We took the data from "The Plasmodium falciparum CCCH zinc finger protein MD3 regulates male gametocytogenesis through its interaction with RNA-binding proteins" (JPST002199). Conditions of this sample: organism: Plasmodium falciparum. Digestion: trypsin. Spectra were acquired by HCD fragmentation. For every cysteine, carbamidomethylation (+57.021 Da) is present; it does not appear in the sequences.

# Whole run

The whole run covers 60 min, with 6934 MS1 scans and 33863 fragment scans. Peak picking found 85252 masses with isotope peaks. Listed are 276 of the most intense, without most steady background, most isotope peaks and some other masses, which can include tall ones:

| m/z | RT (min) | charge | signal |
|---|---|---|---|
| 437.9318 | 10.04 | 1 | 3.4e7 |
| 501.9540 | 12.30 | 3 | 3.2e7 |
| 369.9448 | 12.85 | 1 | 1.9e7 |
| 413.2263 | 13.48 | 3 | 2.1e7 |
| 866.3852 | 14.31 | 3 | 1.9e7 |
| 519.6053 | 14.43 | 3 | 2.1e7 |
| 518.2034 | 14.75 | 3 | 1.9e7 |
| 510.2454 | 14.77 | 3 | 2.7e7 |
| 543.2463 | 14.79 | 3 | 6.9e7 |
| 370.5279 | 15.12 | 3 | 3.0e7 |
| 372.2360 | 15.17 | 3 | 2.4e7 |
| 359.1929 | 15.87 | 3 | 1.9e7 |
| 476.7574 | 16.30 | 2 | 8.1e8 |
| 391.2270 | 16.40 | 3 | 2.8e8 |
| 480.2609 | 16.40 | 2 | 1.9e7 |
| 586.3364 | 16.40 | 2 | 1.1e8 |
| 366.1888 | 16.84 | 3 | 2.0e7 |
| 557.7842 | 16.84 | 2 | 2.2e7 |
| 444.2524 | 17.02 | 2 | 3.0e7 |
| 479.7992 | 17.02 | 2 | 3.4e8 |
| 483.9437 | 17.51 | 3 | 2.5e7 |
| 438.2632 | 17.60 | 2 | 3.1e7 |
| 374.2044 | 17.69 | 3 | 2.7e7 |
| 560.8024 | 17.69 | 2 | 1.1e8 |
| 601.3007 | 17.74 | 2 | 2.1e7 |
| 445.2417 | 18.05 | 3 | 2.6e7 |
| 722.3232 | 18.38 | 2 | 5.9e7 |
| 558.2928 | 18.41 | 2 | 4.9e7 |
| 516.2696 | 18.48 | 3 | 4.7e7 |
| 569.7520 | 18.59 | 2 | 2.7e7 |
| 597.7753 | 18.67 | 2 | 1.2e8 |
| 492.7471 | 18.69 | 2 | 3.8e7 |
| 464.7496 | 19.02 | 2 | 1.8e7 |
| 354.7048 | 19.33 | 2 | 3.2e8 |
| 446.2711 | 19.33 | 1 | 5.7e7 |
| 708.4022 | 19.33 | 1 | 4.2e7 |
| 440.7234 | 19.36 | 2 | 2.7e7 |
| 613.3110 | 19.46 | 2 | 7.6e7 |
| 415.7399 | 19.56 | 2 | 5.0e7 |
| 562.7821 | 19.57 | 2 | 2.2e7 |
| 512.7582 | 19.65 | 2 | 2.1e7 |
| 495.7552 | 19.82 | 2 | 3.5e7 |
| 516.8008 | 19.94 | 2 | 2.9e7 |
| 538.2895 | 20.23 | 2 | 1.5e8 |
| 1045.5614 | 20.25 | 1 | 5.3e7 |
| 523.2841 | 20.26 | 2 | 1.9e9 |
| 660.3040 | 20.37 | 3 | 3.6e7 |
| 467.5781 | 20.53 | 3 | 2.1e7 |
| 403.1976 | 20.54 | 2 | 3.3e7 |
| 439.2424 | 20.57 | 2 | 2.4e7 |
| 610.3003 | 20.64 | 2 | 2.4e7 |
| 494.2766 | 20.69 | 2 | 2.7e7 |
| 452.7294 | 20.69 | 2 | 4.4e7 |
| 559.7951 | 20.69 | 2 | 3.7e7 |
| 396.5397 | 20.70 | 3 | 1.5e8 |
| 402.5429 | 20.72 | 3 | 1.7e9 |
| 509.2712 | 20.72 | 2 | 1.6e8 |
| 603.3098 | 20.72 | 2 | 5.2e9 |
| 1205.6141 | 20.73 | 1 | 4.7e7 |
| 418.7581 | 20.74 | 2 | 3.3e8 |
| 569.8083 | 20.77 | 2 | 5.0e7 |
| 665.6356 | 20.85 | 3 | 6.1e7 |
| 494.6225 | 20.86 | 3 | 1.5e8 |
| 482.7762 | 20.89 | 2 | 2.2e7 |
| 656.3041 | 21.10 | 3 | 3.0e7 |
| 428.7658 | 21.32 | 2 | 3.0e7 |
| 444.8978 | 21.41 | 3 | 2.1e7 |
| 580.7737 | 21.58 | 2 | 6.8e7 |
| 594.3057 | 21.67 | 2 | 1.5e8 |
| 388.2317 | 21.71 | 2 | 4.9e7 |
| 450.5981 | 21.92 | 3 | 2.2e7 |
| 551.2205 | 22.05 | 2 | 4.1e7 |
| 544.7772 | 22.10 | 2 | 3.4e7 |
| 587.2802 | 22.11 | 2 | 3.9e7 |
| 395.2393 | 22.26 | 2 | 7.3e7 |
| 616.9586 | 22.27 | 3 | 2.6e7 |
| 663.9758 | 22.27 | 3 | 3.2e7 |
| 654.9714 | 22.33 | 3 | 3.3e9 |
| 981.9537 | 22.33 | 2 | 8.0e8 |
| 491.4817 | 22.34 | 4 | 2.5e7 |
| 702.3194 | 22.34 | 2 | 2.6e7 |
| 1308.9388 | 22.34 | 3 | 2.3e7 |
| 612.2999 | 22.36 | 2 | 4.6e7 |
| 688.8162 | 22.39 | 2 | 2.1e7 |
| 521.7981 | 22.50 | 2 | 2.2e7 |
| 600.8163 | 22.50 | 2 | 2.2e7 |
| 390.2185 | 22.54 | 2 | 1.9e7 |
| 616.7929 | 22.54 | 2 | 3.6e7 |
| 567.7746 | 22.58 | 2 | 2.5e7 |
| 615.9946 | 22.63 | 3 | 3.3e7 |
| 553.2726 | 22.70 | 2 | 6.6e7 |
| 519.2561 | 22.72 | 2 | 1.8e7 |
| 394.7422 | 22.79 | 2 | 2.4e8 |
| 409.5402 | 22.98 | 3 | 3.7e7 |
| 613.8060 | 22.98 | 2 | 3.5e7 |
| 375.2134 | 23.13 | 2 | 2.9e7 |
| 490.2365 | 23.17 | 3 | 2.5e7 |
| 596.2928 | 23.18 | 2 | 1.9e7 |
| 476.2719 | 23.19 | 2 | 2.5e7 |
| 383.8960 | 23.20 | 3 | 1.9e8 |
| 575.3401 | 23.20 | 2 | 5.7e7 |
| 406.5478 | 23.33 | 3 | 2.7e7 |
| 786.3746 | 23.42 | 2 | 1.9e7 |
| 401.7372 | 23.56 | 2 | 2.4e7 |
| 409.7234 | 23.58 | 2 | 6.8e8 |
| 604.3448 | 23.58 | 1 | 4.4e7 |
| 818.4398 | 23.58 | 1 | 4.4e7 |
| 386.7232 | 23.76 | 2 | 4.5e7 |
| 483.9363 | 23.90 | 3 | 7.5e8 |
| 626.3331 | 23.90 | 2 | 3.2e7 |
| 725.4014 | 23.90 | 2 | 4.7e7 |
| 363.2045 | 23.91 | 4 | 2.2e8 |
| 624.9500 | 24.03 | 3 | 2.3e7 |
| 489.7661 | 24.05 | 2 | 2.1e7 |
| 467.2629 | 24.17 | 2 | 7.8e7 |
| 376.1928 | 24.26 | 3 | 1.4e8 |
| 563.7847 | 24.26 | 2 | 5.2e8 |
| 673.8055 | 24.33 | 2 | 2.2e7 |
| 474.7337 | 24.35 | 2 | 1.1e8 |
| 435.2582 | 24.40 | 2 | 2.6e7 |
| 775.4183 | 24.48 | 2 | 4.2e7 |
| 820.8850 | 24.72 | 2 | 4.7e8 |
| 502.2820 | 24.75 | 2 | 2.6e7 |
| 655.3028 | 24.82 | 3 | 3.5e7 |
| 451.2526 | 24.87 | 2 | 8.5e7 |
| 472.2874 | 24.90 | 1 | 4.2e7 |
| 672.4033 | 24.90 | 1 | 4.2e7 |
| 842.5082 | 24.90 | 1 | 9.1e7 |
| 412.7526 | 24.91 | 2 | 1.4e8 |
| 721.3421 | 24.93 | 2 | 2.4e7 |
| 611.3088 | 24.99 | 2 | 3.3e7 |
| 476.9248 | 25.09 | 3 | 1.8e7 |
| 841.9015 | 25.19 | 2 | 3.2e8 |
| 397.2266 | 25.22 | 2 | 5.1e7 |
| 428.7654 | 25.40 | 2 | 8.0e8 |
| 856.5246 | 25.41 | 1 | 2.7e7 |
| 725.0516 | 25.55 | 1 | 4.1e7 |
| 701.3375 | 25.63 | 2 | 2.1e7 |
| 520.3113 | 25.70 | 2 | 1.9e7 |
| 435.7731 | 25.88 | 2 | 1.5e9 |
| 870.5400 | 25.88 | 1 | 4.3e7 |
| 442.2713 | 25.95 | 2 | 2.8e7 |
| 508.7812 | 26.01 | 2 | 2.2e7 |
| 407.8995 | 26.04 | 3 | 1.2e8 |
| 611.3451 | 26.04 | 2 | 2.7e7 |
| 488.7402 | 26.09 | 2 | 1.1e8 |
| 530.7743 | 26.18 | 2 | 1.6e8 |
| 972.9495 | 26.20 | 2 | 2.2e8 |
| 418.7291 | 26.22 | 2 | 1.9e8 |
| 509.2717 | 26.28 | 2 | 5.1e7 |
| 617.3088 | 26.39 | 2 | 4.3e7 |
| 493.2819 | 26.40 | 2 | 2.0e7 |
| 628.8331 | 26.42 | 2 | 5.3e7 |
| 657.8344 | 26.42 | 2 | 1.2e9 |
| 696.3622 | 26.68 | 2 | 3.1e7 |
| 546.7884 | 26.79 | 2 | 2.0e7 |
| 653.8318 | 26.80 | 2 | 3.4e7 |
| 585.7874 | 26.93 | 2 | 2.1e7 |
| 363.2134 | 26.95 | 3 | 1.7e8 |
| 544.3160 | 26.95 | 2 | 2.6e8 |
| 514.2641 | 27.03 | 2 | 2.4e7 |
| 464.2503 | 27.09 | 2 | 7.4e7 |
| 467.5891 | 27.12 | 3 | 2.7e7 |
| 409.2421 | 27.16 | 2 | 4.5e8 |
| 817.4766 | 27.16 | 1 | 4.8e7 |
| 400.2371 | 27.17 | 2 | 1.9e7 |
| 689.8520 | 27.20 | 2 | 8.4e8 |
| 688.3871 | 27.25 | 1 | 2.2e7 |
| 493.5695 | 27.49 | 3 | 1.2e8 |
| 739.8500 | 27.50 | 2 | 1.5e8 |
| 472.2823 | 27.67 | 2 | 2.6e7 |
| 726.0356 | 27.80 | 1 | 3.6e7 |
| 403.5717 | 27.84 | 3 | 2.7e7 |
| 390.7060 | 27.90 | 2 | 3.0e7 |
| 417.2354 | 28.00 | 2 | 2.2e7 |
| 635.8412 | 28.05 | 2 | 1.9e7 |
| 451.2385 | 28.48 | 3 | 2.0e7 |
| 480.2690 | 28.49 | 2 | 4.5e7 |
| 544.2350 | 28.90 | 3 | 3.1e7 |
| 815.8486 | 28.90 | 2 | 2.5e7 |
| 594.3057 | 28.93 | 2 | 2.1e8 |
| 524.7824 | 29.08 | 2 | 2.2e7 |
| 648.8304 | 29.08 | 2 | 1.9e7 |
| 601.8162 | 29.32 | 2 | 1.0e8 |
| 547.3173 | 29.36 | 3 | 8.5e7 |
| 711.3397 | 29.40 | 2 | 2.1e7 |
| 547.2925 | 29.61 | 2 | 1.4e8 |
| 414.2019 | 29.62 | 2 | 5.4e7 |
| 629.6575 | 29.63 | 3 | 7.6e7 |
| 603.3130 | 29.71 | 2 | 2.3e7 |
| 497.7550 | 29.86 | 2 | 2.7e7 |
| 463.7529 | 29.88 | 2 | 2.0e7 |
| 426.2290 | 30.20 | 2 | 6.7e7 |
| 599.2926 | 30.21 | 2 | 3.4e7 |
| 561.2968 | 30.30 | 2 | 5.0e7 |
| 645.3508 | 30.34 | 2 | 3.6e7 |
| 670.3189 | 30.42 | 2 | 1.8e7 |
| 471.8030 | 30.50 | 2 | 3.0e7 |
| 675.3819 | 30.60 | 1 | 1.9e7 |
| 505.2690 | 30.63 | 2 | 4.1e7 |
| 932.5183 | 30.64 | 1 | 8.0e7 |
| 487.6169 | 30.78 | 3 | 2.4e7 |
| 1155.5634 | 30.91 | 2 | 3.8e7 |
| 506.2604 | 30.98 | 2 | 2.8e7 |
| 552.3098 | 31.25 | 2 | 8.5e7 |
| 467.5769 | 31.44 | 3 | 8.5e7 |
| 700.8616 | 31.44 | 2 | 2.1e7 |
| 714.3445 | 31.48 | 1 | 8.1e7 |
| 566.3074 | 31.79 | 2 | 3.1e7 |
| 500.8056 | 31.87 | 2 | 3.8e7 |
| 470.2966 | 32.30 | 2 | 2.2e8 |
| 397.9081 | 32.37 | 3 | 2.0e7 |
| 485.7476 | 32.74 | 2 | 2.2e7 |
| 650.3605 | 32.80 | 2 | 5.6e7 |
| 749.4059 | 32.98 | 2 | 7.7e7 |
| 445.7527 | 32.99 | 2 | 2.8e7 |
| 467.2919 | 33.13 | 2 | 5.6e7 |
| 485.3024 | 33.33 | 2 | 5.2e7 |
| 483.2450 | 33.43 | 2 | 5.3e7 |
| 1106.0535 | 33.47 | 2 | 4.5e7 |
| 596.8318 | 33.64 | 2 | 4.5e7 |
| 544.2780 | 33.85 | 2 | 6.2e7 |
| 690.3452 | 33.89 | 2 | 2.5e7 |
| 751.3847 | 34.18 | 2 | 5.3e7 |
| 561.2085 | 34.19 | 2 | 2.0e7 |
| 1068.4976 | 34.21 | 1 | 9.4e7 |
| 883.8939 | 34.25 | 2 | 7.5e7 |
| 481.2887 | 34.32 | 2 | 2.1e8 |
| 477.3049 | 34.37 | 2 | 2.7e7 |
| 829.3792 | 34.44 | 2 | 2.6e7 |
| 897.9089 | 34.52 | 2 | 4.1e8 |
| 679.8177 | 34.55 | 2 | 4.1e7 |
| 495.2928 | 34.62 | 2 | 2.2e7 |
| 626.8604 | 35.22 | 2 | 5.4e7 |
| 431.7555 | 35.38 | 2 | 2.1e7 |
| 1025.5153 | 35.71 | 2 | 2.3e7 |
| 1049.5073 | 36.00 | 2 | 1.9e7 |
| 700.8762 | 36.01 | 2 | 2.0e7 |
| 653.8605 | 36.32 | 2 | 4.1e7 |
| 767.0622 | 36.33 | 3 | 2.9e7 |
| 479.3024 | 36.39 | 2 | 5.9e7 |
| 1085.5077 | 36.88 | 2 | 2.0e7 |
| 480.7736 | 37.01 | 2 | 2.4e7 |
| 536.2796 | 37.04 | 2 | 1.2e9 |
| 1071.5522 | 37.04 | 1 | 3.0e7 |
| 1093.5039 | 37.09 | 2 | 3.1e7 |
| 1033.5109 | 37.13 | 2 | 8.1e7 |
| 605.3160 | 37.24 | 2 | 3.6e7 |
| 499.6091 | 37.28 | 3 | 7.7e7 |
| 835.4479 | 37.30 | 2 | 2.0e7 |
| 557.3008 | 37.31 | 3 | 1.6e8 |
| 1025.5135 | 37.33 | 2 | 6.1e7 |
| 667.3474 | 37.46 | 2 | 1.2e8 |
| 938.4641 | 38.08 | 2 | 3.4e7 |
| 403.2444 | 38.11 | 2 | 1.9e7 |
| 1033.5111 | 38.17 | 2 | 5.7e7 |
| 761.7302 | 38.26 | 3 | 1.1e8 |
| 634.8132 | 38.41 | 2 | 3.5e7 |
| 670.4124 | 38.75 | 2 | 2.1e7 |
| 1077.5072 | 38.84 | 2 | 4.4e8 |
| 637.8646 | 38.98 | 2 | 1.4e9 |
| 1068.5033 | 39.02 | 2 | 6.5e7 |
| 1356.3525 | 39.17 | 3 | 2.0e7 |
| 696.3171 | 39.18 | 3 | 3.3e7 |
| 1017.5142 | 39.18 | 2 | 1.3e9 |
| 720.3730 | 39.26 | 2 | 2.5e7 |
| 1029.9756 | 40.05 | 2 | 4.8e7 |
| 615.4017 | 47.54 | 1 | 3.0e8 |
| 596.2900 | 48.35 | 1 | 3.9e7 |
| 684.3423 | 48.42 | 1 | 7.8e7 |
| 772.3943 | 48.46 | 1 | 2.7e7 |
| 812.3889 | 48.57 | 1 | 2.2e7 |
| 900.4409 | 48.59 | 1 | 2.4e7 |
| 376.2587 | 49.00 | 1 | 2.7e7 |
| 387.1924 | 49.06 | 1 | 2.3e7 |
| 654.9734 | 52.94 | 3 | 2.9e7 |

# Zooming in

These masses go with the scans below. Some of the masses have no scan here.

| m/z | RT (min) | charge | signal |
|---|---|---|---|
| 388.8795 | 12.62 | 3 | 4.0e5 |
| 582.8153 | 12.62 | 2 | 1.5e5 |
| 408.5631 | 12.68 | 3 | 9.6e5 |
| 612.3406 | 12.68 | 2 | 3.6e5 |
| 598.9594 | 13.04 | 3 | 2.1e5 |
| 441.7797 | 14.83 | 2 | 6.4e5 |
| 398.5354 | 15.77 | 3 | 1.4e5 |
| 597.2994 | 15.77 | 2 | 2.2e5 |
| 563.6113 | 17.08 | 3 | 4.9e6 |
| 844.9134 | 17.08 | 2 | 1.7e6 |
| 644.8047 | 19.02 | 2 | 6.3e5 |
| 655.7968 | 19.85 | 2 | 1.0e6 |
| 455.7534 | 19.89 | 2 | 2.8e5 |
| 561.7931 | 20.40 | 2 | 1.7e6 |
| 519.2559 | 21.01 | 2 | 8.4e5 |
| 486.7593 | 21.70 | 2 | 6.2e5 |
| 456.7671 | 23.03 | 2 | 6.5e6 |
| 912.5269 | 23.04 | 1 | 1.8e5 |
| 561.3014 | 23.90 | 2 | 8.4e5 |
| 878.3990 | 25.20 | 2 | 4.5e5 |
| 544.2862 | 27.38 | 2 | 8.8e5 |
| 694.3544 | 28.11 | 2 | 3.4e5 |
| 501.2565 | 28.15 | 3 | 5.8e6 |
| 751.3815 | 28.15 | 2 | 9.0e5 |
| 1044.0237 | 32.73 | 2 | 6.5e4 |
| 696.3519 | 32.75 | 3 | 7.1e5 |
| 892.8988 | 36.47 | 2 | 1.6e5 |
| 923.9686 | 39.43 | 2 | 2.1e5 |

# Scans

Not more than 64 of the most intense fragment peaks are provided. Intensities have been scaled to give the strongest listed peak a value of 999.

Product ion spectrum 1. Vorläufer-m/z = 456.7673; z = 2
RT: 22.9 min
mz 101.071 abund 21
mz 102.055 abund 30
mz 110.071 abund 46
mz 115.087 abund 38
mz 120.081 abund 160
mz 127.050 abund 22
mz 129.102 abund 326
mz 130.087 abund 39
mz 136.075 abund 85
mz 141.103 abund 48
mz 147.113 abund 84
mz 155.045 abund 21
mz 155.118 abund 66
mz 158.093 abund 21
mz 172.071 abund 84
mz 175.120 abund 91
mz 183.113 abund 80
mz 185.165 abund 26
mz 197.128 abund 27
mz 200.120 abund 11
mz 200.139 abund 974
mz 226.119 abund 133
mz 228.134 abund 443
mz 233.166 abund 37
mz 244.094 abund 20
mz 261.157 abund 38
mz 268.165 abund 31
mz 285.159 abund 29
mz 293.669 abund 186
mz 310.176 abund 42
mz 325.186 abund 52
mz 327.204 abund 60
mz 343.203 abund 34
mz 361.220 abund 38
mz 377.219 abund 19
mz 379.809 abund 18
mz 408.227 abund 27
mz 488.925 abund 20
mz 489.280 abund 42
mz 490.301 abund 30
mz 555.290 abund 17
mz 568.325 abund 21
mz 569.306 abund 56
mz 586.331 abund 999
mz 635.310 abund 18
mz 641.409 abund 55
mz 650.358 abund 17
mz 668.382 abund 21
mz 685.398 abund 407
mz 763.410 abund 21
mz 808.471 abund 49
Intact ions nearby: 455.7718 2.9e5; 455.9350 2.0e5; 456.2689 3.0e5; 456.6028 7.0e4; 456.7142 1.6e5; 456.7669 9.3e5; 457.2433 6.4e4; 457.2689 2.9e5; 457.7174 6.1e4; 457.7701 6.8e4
Fragment matches: y1 +R = 175.120 | y3 +VS = 361.220 | y4 +Q = 489.280 | y5 +P = 586.331 | y5 2+ = 293.669 | y6 +V = 685.398 | y6 2+ = 343.203 | b2 +NI = 228.134 | b3 +V = 327.204 | y1-NH3 = 158.093 | y5-H2O = 568.325 | y5-NH3 = 569.306 | y5-NH3 2+ = 285.159 | b3-NH3 = 310.176 | a2 = 200.139 | int VP = 197.128 | int PQ = 226.119 | int VPQ = 325.186 | immonium Q = 101.071
Call: NIVPQVSR
Estimated probability: 0.99

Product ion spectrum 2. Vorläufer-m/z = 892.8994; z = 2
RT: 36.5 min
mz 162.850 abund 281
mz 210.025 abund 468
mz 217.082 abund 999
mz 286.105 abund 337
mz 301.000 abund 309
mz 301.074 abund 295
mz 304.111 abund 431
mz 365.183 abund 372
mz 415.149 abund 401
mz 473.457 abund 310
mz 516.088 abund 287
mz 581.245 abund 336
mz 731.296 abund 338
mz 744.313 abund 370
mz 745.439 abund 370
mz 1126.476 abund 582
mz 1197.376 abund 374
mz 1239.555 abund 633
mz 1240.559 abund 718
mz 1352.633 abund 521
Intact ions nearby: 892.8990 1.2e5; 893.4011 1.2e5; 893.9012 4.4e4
Fragment matches: y3 +MSK = 365.183 | y5 +SE = 581.245 | y6 +Y = 744.313 | y10 = 1126.476 | y11 +L = 1239.555 | y12 +I = 1352.633 | b2 +TD = 217.082 | b3 +S = 304.111 | b3-H2O = 286.105 | b4-H2O = 415.149 | y11 iso1 = 1240.559
Call: TDSEILD(-h2o)GLDYSEMSK
Estimated probability: 0.20
Alternatives: TDSEILDGLD(-h2o)YSEMSK (prob. 0.20)
The doubt is over which residue is modified.

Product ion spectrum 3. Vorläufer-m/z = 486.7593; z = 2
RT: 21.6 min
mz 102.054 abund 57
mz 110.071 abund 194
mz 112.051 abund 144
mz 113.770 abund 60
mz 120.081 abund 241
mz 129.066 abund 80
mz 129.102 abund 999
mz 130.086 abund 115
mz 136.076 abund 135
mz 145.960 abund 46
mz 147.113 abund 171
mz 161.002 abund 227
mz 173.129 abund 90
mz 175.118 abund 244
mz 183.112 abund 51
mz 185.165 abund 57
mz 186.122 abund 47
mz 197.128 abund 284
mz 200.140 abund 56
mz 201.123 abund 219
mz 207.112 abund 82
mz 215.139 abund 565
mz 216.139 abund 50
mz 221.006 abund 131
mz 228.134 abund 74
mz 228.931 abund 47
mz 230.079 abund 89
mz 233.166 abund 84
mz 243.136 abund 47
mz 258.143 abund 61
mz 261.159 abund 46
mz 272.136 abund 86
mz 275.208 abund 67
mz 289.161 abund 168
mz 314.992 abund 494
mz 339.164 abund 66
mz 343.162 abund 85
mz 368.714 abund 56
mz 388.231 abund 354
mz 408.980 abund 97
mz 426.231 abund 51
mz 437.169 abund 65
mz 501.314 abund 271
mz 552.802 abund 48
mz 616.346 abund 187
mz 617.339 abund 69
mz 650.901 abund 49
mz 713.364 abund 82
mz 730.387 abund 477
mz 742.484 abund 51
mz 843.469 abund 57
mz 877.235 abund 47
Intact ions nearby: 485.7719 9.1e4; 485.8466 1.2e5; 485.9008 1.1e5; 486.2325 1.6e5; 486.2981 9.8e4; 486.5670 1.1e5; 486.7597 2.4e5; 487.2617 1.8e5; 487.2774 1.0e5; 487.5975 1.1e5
Fragment matches: y1 +R = 175.118 | y2 +N = 289.161 | y3 +V = 388.231 | y4 +I = 501.314 | y5 +D = 616.346 | y6 +N = 730.387 | y7 +I = 843.469 | b2 +EI = 243.136 | y2-NH3 = 272.136 | y6-NH3 = 713.364 | b3-H2O = 339.164 | a1 = 102.054 | a2 = 215.139 | int IND = 343.162
Call: EINDIVNR
Estimated probability: 0.99

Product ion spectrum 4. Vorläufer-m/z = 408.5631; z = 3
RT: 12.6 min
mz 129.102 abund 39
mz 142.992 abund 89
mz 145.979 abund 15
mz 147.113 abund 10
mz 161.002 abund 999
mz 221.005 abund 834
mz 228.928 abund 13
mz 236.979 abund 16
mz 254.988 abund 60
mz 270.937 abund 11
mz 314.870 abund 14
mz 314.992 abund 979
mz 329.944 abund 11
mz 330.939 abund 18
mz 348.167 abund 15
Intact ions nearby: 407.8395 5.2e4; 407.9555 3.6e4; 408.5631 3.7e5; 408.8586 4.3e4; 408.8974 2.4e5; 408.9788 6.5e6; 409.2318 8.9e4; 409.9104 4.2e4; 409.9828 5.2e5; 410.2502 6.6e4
Fragment matches: y1 +K = 147.113 | y1-H2O = 129.102 | b3-NH3 = 348.167
Call: QVHPETGVTKK
Estimated probability: 0.60

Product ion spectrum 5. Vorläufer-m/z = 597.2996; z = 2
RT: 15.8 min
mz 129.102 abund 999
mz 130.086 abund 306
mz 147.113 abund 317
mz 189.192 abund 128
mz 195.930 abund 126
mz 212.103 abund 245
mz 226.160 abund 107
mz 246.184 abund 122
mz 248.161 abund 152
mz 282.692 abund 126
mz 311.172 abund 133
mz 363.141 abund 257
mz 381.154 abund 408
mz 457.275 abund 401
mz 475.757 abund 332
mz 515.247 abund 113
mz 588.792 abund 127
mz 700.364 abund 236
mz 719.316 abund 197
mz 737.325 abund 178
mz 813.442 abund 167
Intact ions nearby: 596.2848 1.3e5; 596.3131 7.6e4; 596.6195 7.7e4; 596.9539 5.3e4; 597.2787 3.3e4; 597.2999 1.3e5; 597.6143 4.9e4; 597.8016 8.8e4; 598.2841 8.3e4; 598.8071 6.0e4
Fragment matches: y1 +K = 147.113 | y2 +V = 246.184 | y4 +PN = 457.275 | y6 +NE = 700.364 | y7 +I = 813.442 | y8 2+ +H = 475.757 | b3 +ENH = 381.154 | b6 +INE = 737.325 | y1-H2O = 129.102 | y1-NH3 = 130.086 | b3-H2O = 363.141 | b6-H2O = 719.316 | b9-H2O 2+ = 515.247 | precursor-NH3 2+ = 588.792 | int PN = 212.103 | int PNV = 311.172
Call: ENHINEPNVK
Estimated probability: 0.99

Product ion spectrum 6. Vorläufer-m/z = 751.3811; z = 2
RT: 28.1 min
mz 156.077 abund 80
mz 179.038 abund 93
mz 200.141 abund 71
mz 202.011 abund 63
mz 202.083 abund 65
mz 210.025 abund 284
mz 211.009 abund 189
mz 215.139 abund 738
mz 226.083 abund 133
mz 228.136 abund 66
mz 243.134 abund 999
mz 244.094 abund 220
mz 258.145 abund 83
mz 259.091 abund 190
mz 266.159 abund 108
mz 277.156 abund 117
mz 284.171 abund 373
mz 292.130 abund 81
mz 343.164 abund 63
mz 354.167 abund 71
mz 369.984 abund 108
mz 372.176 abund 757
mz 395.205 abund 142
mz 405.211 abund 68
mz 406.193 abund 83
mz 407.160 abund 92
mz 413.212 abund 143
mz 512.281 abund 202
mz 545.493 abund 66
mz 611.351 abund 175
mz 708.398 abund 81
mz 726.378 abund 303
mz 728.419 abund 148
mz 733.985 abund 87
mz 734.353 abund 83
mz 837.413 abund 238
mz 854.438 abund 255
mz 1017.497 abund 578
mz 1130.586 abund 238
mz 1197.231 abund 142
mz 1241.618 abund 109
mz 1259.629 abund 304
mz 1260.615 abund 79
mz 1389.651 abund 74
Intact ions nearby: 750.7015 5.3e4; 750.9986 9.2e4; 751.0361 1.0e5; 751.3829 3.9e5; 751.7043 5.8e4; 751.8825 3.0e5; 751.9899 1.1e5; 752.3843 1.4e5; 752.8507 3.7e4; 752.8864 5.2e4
Fragment matches: y2 +HK = 284.171 | y3 +E = 413.212 | y4 +V = 512.281 | y5 +V = 611.351 | y6 +D = 726.378 | y7 +Q = 854.438 | y8 +Y = 1017.497 | y9 +L = 1130.586 | y10 +E = 1259.629 | b2 +IE = 243.134 | b3 +E = 372.176 | y2-H2O = 266.159 | y3-H2O = 395.205 | y7-NH3 = 837.413 | y10-H2O = 1241.618 | b3-H2O = 354.167 | a2 = 215.139 | int QD = 244.094 | int EE = 259.091 | int LY = 277.156 | int YQ = 292.130 | int LYQ = 405.211
Call: IEELYQDVVEHK
Estimated probability: 0.99

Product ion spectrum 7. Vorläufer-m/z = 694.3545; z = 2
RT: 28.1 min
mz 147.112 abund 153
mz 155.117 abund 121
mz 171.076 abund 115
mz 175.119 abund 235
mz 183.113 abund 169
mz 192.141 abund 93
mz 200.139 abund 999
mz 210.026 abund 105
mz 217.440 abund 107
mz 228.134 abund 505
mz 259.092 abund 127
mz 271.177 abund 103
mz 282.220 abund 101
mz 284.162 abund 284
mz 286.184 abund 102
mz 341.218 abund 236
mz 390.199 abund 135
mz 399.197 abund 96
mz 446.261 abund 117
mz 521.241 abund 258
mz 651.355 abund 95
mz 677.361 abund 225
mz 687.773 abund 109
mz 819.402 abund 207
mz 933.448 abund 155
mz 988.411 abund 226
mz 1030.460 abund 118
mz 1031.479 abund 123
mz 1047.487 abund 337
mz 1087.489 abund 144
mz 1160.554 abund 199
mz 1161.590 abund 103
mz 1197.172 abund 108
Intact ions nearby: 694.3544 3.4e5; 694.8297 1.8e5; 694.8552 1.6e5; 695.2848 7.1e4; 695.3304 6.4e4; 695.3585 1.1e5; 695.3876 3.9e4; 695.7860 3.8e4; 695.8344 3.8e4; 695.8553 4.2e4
Fragment matches: y1 +K = 147.112 | y3 +NE = 390.199 | y4 +M = 521.241 | y7 +GLQ = 819.402 | y8 +N = 933.448 | y9 +N = 1047.487 | b2 +NL = 228.134 | b3 +I = 341.218 | y9-NH3 = 1030.460 | a2 = 200.139 | int INNG = 399.197
Call: NLINNGLQMNEK
Estimated probability: 0.99

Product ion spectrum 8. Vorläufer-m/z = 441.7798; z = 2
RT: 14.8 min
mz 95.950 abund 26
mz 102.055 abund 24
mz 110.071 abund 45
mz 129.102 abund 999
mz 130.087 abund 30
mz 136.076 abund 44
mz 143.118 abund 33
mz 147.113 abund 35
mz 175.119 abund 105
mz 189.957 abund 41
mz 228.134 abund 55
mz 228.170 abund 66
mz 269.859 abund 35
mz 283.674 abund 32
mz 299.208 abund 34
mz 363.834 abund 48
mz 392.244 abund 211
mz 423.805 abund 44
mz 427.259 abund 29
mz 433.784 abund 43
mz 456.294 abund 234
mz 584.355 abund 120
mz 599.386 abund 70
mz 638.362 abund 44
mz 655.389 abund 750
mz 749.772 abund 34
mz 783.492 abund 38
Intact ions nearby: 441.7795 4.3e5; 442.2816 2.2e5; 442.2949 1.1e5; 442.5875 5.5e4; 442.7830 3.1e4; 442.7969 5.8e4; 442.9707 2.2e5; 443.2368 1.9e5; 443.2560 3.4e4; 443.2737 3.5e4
Fragment matches: y1 +R = 175.119 | y4 +PAL = 456.294 | y5 +Q = 584.355 | y6 +A = 655.389 | y7 +K = 783.492 | y7 2+ = 392.244 | b2 +VK = 228.170 | b3 +A = 299.208 | b4 +Q = 427.259 | y6-NH3 = 638.362
Call: VKAQPALR
Estimated probability: 0.99

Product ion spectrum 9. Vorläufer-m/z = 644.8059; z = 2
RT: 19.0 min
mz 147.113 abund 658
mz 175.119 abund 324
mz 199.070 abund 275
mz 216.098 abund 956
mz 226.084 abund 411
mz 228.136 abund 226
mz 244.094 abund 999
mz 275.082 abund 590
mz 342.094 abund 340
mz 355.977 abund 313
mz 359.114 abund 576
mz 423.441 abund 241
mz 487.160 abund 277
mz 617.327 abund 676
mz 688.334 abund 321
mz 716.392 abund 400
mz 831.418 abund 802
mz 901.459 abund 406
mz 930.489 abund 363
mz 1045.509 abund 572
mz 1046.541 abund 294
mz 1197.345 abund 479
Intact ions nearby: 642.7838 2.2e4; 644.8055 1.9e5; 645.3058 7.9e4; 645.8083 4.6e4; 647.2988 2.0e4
Fragment matches: y1 +K = 147.113 | y5 = 617.327 | y6 +V = 716.392 | y7 +D = 831.418 | y8 +V = 930.489 | y9 +D = 1045.509 | b2 +NE = 244.094 | b3 +D = 359.114 | b2-H2O = 226.084 | b3-NH3 = 342.094 | a2 = 216.098
Call: NEDVDVEQNVK
Estimated probability: 0.99

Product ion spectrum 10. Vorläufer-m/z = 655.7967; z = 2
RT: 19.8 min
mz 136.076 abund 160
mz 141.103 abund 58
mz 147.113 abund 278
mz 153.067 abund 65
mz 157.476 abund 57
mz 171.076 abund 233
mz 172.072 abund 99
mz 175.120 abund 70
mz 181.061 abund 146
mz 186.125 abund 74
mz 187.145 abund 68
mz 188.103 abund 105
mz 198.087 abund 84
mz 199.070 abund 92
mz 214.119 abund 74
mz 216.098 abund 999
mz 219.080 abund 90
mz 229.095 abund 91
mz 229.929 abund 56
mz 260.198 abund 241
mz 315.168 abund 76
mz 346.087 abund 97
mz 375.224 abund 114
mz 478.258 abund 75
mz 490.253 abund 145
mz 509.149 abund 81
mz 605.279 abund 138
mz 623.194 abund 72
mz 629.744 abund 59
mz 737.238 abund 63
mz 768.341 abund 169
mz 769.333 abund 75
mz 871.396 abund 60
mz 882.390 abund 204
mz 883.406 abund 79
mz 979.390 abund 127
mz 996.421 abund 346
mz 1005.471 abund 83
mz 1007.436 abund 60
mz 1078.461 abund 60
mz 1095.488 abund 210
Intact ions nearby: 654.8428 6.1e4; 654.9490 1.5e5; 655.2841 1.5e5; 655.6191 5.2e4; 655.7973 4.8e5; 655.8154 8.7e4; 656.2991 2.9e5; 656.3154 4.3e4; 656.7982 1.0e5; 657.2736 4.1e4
Fragment matches: y1 +K = 147.113 | y2 +I = 260.198 | y3 +D = 375.224 | y4 +D = 490.253 | y5 +D = 605.279 | y6 +Y = 768.341 | y7 +N = 882.390 | y8 +N = 996.421 | y9 +V = 1095.488 | b2 +TN = 216.098 | b3 +V = 315.168 | y8-NH3 = 979.390 | y9-NH3 = 1078.461 | b2-H2O = 198.087 | b2-NH3 = 199.070 | a2 = 188.103 | int NV-CO = 186.125 | int NV = 214.119 | int NN = 229.095 | int DDD = 346.087 | int YDDD = 509.149 | immonium Y = 136.076
Call: TNVNNYDDDIK
Estimated probability: 0.99

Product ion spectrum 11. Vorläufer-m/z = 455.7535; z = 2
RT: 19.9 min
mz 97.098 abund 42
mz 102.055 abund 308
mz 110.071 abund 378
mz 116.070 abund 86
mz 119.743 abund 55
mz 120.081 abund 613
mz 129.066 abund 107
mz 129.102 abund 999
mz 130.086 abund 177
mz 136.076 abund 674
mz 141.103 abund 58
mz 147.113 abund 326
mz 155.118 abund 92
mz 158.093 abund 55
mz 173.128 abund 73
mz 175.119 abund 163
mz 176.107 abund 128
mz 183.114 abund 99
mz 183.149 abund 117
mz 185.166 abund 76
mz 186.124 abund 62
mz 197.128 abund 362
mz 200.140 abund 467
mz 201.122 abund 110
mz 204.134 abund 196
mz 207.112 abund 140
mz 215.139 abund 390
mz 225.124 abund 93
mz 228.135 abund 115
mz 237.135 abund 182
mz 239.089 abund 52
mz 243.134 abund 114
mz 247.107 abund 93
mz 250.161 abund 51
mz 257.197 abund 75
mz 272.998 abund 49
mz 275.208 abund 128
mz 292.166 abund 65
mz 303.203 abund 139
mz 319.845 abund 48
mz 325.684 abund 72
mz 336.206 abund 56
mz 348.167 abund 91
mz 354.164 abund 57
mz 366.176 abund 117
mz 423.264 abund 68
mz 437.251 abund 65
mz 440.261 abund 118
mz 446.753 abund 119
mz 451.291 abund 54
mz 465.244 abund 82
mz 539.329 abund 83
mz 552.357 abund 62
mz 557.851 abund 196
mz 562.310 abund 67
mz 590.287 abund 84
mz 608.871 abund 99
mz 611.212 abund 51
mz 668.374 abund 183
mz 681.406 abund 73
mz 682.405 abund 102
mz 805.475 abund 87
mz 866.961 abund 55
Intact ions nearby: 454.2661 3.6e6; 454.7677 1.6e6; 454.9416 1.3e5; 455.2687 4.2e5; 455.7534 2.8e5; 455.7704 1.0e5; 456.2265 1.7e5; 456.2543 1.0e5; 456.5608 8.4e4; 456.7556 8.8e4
Fragment matches: y1 +K = 147.113 | y2 +G = 204.134 | y3 +V = 303.203 | y4 +H = 440.261 | y5 +V = 539.329 | y6 +E = 668.374 | b2 +EI = 243.134 | y1-H2O = 129.102 | y1-NH3 = 130.086 | y2-H2O = 186.124 | y6-H2O 2+ = 325.684 | b2-H2O = 225.124 | b3-H2O = 354.164 | a1 = 102.055 | a2 = 215.139 | precursor-H2O 2+ = 446.753 | int EVH-H2O = 348.167 | int EVH = 366.176 | int EVHV = 465.244 | immonium H = 110.071
Call: EIEVHVGK
Estimated probability: 0.99

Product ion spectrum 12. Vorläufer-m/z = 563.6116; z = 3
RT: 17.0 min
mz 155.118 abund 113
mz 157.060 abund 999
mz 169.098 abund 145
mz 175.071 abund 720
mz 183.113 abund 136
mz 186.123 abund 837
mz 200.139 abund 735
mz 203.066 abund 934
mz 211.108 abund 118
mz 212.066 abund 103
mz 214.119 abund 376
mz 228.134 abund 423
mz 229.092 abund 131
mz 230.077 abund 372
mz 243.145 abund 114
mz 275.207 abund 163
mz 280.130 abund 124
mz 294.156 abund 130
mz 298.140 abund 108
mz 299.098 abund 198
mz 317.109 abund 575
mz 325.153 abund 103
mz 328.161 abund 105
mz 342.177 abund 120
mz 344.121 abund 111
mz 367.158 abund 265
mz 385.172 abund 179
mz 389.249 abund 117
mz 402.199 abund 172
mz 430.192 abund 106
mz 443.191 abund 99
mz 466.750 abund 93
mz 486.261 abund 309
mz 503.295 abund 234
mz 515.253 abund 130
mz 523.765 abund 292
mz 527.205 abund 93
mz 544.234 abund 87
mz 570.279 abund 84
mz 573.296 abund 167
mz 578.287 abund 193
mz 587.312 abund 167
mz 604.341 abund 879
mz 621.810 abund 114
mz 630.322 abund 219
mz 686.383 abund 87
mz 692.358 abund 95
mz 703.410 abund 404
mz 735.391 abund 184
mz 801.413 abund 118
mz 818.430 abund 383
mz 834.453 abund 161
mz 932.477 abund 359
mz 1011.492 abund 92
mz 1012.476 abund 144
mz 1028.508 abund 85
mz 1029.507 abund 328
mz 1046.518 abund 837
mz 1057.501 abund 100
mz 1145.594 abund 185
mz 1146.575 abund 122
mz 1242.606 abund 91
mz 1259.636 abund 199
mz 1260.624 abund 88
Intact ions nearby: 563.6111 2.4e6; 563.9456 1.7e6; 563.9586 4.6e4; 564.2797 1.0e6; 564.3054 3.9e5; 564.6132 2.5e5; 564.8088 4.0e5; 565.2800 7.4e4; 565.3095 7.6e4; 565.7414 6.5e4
Fragment matches: y2 +KK = 275.207 | y3 +N = 389.249 | y4 +N = 503.295 | y5 +T = 604.341 | y6 +V = 703.410 | y7 +D = 818.430 | y8 +N = 932.477 | y8 2+ = 466.750 | y9 +N = 1046.518 | y9 2+ = 523.765 | y10 +V = 1145.594 | y10 2+ = 573.296 | y11 +N = 1259.636 | y11 2+ = 630.322 | y14 2+ +DNI = 801.413 | b2 +SD = 203.066 | b3 +N = 317.109 | b4 +I = 430.192 | b5 +N = 544.234 | y4-NH3 = 486.261 | y5-NH3 = 587.312 | y5-NH3 2+ = 294.156 | y6-NH3 = 686.383 | y9-H2O = 1028.508 | y9-NH3 = 1029.507 | y9-NH3 2+ = 515.253 | y11-NH3 = 1242.606 | y11-NH3 2+ = 621.810 | b3-H2O = 299.098 | b5-NH3 = 527.205 | a2 = 175.071 | a4 = 402.199 | int NV-CO = 186.123 | int NI-CO = 200.139 | int NV = 214.119 | int NI = 228.134 | int NN = 229.092 | int DN = 230.077 | int NK = 243.145 | int NVN = 328.161 | int NIN = 342.177 | int NND = 344.121 | int VNND = 443.191
Call: SDNINVNNDVTNNKK
Estimated probability: 0.99

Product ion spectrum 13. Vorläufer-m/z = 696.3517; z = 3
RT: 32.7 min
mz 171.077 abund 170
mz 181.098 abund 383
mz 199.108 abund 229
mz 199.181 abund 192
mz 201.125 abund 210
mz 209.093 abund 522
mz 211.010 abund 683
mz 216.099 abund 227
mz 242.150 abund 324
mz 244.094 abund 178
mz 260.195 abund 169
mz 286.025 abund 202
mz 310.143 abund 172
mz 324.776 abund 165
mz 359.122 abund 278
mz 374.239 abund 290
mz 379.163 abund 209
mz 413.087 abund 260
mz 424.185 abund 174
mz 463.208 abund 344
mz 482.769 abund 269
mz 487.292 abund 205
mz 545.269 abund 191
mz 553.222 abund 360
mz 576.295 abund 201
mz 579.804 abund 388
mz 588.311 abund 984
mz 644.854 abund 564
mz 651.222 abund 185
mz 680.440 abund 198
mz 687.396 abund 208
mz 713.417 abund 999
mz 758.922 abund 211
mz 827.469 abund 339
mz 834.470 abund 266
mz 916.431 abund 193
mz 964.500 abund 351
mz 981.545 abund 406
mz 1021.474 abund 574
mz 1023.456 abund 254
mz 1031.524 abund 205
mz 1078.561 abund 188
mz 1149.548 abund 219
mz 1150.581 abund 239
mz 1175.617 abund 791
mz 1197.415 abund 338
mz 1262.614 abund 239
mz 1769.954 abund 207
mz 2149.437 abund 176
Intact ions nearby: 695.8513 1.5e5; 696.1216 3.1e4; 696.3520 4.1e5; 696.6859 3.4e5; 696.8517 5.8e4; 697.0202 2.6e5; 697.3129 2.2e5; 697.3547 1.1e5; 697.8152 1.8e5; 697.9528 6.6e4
Fragment matches: y2 +IK = 260.195 | y3 +N = 374.239 | y6 +PLE = 713.417 | y7 +N = 827.469 | y8 2+ +H = 482.769 | y9 +N = 1078.561 | y10 +P = 1175.617 | y10 2+ = 588.311 | y11 2+ +L = 644.854 | y10-NH3 2+ = 579.804 | b2-H2O = 209.093 | b3-H2O = 310.143 | b4-H2O = 424.185 | b5-H2O = 553.222 | a2 = 199.108 | int TN = 216.099 | int NE = 244.094 | int NED = 359.122 | int PNHN = 463.208
Call: EPTNEDILPNHNPLENIK
Estimated probability: 0.99

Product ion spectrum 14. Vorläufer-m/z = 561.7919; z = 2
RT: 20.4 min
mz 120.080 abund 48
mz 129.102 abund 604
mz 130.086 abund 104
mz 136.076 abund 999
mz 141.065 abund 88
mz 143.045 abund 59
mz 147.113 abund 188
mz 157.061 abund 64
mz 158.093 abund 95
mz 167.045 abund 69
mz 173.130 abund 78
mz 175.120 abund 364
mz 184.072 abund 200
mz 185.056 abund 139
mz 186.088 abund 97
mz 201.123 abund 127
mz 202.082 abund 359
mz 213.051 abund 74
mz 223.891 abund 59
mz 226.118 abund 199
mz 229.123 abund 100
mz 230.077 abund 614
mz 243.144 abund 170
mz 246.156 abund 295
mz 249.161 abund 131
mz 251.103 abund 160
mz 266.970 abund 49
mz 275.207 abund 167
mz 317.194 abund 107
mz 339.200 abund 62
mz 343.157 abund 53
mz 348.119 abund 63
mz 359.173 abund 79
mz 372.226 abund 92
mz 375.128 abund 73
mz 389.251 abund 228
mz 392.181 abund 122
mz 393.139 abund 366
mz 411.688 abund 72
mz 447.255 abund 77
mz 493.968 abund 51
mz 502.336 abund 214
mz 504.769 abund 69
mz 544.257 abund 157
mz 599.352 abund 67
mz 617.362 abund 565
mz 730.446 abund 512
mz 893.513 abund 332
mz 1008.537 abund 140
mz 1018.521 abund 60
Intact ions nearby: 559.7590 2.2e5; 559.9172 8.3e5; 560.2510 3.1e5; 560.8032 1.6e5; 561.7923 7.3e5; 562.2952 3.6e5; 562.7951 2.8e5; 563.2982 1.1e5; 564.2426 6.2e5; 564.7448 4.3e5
Fragment matches: y1 +K = 147.113 | y2 +K = 275.207 | y3 +N = 389.251 | y4 +I = 502.336 | y5 +D = 617.362 | y6 +I = 730.446 | y7 +Y = 893.513 | y7 2+ = 447.255 | y8 +D = 1008.537 | y8 2+ = 504.769 | b2 +ND = 230.077 | b3 +Y = 393.139 | y1-H2O = 129.102 | y1-NH3 = 130.086 | y3-NH3 = 372.226 | y5-H2O = 599.352 | b2-NH3 = 213.051 | b3-H2O = 375.128 | a2 = 202.082 | int NK = 243.144 | int DYI = 392.181 | immonium Y = 136.076
Call: NDYIDINKK
Estimated probability: 0.99

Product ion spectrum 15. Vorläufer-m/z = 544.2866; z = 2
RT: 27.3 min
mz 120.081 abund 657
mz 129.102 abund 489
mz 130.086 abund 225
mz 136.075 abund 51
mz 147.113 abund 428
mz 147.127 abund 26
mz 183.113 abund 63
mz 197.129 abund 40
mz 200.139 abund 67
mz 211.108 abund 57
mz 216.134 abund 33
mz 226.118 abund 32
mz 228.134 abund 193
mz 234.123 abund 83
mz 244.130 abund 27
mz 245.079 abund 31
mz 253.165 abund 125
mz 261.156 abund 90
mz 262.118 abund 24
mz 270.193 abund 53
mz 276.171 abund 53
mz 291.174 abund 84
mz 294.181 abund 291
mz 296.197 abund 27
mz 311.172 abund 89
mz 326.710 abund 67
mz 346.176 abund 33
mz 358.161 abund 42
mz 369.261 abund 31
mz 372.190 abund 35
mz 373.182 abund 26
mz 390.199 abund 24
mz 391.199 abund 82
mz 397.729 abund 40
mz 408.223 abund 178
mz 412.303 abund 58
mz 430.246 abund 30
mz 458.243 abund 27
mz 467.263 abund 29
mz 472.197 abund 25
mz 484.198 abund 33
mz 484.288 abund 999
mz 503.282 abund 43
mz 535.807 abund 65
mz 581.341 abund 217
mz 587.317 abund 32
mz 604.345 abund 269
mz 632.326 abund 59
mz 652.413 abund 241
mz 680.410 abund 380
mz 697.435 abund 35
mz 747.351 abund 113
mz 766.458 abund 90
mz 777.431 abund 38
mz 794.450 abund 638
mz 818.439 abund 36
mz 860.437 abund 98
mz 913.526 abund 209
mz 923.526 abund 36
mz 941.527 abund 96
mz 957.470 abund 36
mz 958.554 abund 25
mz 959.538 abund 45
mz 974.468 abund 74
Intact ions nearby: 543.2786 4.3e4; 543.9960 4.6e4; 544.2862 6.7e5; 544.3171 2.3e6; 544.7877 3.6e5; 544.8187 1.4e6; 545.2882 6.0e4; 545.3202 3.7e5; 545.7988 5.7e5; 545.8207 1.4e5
Fragment matches: y1 +K = 147.113 | y2 +N = 261.156 | y3 +E = 390.199 | y4 +L = 503.282 | y5 +E = 632.326 | y6 +D = 747.351 | y7 +I = 860.437 | b2 +IN = 228.134 | y1-H2O = 129.102 | y1-NH3 = 130.086 | y2-NH3 = 244.130 | y3-H2O = 372.190 | b2-NH3 = 211.108 | a2 = 200.139
Call: INIDELENK
Estimated probability: 0.99
Probable co-eluting peptide: LRVDPVNFK (2+, m/z 544.32): b2 = 270.193 | y2 = 294.181 | b3 = 369.261 | y3 = 408.223 | b4 = 484.288 | b5 = 581.341 | y5 = 604.345 | b6 = 680.410 | b7 = 794.450 | y7 = 818.439

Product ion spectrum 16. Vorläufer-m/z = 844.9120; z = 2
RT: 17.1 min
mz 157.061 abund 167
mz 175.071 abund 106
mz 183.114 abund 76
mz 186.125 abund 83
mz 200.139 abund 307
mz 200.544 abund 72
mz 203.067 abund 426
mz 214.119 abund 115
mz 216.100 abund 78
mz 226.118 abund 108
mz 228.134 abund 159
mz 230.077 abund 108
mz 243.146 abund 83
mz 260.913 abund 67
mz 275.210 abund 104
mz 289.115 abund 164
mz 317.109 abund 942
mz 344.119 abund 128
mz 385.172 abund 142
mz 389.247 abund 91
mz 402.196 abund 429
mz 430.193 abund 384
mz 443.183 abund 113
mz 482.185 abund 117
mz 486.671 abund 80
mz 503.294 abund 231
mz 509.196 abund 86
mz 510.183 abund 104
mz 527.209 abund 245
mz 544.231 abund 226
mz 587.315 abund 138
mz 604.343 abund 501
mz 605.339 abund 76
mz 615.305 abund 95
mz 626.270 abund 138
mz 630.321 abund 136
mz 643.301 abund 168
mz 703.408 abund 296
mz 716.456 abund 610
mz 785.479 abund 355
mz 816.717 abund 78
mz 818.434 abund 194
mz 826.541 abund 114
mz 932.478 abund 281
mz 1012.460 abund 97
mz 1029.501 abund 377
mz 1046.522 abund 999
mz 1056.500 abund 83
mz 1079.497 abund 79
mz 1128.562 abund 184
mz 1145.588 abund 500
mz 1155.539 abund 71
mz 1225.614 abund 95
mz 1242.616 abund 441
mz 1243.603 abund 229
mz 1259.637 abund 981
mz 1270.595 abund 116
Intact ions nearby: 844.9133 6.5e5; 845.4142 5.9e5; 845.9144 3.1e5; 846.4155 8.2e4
Same neutral mass as scan 12, at another charge and at about the same time. The peaks in common include that scan's y5, y6, y7, y8, y9, y10, y11 and y11 2+.
Fragment matches: y2 +KK = 275.210 | y3 +N = 389.247 | y4 +N = 503.294 | y5 +T = 604.343 | y6 +V = 703.408 | y7 +D = 818.434 | y8 +N = 932.478 | y9 +N = 1046.522 | y10 +V = 1145.588 | y11 +N = 1259.637 | y11 2+ = 630.321 | b2 +SD = 203.067 | b3 +N = 317.109 | b4 +I = 430.193 | b5 +N = 544.231 | b6 +V = 643.301 | y5-NH3 = 587.315 | y9-NH3 = 1029.501 | y10-NH3 = 1128.562 | y11-NH3 = 1242.616 | b5-NH3 = 527.209 | b6-NH3 = 626.270 | a2 = 175.071 | a3 = 289.115 | a4 = 402.196 | a6 = 615.305 | int NV-CO = 186.125 | int NI-CO = 200.139 | int NV = 214.119 | int TN = 216.100 | int NI = 228.134 | int DN = 230.077 | int NK = 243.146 | int NND = 344.119
Call: SDNINVNNDVTNNKK
Estimated probability: 0.99

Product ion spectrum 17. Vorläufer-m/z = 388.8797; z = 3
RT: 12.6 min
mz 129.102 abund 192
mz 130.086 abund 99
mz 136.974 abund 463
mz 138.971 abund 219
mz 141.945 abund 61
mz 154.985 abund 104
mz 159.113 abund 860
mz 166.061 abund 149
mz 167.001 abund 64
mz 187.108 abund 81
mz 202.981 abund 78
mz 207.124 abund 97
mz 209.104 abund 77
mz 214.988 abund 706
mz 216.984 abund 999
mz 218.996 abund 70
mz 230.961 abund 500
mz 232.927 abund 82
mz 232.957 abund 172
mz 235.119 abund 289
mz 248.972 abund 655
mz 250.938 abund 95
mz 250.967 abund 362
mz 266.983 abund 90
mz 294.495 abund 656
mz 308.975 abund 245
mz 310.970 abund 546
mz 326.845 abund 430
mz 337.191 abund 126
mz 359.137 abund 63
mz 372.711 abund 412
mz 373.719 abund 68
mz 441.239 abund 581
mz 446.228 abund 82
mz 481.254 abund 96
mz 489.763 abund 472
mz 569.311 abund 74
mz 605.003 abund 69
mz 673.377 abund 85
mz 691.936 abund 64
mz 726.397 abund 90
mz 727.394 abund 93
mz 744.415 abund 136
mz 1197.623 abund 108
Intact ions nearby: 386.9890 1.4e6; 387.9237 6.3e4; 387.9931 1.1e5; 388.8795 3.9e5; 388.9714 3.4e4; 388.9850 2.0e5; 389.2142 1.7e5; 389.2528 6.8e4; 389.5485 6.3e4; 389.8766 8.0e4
Fragment matches: y6 = 673.377 | y6 2+ = 337.191 | y7 +A = 744.415 | y7 2+ = 372.711 | y8 2+ +H = 441.239 | y8 3+ = 294.495 | y9 2+ +P = 489.763 | y9 3+ = 326.845 | b2 +SV = 187.108 | y7-H2O = 726.397 | y7-NH3 = 727.394 | y9-NH3 2+ = 481.254 | a2 = 159.113
Call: SVPHASASRPR
Estimated probability: 0.85

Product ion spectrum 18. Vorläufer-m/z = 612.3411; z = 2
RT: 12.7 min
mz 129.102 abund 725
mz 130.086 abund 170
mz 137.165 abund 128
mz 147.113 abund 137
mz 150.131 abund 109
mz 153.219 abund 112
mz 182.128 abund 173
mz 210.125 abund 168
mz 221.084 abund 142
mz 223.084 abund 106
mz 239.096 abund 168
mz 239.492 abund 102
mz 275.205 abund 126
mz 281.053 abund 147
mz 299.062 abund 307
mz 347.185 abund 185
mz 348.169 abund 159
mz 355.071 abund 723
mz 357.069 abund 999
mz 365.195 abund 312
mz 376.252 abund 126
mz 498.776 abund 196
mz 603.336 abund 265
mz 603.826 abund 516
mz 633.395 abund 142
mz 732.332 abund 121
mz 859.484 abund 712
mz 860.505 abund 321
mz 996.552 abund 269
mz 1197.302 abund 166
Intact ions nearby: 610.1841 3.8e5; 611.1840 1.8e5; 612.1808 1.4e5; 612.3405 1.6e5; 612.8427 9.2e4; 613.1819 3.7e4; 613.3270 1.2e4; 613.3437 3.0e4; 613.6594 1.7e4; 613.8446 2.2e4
Fragment matches: y1 +K = 147.113 | y2 +K = 275.205 | y3 +T = 376.252 | y6 +TGV = 633.395 | y8 +PE = 859.484 | y9 +H = 996.552 | y9 2+ = 498.776 | b3 +QVH = 365.195 | y1-H2O = 129.102 | y1-NH3 = 130.086 | b2-H2O = 210.125 | b3-H2O = 347.185 | b3-NH3 = 348.169 | b7-NH3 = 732.332 | precursor-H2O 2+ = 603.336 | precursor-NH3 2+ = 603.826
Call: QVHPETGVTKK
Estimated probability: 0.99

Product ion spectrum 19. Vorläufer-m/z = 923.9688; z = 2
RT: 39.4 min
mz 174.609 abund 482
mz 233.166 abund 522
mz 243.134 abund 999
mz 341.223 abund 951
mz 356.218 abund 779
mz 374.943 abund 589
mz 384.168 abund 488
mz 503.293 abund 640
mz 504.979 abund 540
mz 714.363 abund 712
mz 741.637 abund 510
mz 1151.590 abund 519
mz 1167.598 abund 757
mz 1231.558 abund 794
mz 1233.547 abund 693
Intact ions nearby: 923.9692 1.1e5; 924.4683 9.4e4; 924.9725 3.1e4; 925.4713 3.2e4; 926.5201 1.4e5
Fragment matches: y3 +PPK = 341.223 | y6 +PM(ox)E = 714.363 | y10 = 1231.558 | b2 +LE = 243.134 | b3 +L = 356.218 | b4 +F = 503.293
Call: LELFLPEQYPM(ox)EPPK
Estimated probability: 0.90

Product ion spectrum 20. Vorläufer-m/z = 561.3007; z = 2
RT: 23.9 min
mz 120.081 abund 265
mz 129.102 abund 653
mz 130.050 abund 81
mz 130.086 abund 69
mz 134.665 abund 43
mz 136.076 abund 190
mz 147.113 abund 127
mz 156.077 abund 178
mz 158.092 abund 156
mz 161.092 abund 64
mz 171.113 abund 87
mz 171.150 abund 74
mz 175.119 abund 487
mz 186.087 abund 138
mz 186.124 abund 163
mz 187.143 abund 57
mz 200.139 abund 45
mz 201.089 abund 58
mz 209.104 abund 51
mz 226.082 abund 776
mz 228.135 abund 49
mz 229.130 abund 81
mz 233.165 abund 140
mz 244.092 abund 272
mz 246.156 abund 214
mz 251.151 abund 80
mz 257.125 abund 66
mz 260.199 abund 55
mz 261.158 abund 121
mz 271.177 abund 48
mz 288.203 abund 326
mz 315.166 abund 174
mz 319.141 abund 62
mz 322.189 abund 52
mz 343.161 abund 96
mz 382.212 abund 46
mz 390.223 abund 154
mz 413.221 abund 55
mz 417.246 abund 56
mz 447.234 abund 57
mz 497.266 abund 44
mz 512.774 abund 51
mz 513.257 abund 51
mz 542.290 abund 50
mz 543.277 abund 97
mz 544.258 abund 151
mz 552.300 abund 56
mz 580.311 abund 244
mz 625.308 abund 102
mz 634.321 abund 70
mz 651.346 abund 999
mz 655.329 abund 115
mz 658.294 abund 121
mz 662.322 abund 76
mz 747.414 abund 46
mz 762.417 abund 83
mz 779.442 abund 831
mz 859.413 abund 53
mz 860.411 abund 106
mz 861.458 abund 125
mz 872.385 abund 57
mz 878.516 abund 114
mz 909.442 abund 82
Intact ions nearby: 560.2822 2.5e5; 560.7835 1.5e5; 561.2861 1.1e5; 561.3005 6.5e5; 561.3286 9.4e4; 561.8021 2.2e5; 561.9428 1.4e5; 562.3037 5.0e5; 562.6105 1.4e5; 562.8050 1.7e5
Fragment matches: y1 +R = 175.119 | y2 +L = 288.203 | y3 +E = 417.246 | y4 +Y = 580.311 | y5 +A = 651.346 | y6 +K = 779.442 | y6 2+ = 390.223 | y7 +V = 878.516 | b1 +(ac)-S = 130.050 | b2 +N = 244.092 | b3 +V = 343.161 | b5 +KA = 542.290 | y1-NH3 = 158.092 | y2-NH3 = 271.177 | y5-NH3 = 634.321 | y6-NH3 = 762.417 | b2-H2O = 226.082 | a3 = 315.166 | precursor-H2O 2+ = 552.300 | int KA = 200.139 | immonium Y = 136.076
Call: (ac)-SNVKAYELR
Estimated probability: 0.99

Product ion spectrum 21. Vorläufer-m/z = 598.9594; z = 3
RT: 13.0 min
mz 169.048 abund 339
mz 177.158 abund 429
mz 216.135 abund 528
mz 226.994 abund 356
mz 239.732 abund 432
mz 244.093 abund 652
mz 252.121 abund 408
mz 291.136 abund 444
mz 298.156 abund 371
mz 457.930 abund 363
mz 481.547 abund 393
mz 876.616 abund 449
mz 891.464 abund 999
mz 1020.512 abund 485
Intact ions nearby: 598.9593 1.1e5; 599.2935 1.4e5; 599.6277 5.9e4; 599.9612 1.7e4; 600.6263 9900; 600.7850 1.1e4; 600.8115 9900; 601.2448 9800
Fragment matches: y7 = 891.464 | y8 +E = 1020.512 | b2 +SK = 216.135
Call: SKNESQTETNNTWKK
Estimated probability: 0.60

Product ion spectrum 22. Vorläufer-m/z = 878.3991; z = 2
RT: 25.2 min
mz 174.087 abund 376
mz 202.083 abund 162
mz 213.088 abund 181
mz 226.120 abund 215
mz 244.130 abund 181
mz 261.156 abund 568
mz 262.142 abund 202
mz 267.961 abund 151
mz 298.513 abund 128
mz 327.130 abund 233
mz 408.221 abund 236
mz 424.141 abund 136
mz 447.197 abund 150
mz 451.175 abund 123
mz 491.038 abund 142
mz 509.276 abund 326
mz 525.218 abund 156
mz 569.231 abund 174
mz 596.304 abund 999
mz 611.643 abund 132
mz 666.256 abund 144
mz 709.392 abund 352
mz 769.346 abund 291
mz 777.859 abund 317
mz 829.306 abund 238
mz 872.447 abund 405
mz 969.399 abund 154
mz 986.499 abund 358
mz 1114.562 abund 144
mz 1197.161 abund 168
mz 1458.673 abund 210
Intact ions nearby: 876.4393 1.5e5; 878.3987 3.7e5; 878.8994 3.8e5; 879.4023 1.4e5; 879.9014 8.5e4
Fragment matches: y2 +NK = 261.156 | y3 +F = 408.221 | y4 +T = 509.276 | y5 +S = 596.304 | y6 +I = 709.392 | y7 +Y = 872.447 | y8 +N = 986.499 | y9 +Q = 1114.562 | y13 2+ = 777.859 | b2 +NS = 202.083 | y2-NH3 = 244.130 | y13-NH3 2+ = 769.346 | a2 = 174.087 | int PD = 213.088 | int PDN = 327.130 | int PDNNQ = 569.231
Call: NSPDNNQNYISTFNK
Estimated probability: 0.99

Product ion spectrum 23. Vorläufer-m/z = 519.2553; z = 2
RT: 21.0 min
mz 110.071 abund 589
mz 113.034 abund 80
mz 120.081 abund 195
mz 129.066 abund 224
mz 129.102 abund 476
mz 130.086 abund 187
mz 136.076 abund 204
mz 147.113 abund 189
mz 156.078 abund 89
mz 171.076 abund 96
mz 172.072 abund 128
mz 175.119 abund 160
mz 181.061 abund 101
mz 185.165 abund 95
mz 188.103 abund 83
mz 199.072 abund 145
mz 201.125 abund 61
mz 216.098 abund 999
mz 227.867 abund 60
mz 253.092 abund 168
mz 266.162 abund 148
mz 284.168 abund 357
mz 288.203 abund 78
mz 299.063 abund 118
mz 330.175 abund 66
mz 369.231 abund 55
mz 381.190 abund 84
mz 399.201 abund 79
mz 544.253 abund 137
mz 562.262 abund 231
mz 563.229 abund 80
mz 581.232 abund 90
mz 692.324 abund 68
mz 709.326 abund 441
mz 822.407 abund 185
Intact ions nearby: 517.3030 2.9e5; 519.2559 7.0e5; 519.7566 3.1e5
Fragment matches: y1 +K = 147.113 | y2 +H = 284.168 | y3 +D = 399.201 | y4 +Y = 562.262 | y5 +F = 709.326 | y6 +I = 822.407 | b2 +TN = 216.098 | y1-H2O = 129.102 | y1-NH3 = 130.086 | y2-H2O = 266.162 | y3-H2O = 381.190 | y4-H2O = 544.253 | b2-NH3 = 199.072 | a2 = 188.103 | int DH = 253.092 | int FYDH = 563.229 | immonium H = 110.071 | immonium F = 120.081 | immonium Y = 136.076
Call: TNIFYDHK
Estimated probability: 0.99

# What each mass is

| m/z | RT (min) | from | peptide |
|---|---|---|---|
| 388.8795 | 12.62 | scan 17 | SVPHASASRPR |
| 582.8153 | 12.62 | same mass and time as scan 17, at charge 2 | SVPHASASRPR |
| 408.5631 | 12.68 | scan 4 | QVHPETGVTKK (uncertain) |
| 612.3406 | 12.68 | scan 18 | QVHPETGVTKK |
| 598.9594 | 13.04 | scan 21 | SKNESQTETNNTWKK (uncertain) |
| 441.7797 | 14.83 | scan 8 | VKAQPALR |
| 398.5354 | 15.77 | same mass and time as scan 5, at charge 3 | ENHINEPNVK |
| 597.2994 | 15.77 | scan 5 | ENHINEPNVK |
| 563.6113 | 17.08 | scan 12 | SDNINVNNDVTNNKK |
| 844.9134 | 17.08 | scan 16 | SDNINVNNDVTNNKK |
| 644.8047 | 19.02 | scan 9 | NEDVDVEQNVK |
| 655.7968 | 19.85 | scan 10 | TNVNNYDDDIK |
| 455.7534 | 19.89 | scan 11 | EIEVHVGK |
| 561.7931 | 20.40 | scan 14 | NDYIDINKK |
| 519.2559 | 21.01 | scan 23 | TNIFYDHK |
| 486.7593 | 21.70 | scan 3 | EINDIVNR |
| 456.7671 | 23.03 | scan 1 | NIVPQVSR |
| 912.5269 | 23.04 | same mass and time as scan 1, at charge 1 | NIVPQVSR |
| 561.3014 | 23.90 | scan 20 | (ac)-SNVKAYELR |
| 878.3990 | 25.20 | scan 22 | NSPDNNQNYISTFNK |
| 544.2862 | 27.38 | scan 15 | INIDELENK |
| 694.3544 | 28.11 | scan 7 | NLINNGLQMNEK |
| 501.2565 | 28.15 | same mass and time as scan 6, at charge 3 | IEELYQDVVEHK |
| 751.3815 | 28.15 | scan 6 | IEELYQDVVEHK |
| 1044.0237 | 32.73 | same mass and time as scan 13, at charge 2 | EPTNEDILPNHNPLENIK |
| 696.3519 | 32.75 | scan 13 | EPTNEDILPNHNPLENIK |
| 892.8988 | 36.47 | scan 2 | TDSEILD(-h2o)GLDYSEMSK (only a guess) |
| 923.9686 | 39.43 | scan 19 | LELFLPEQYPM(ox)EPPK |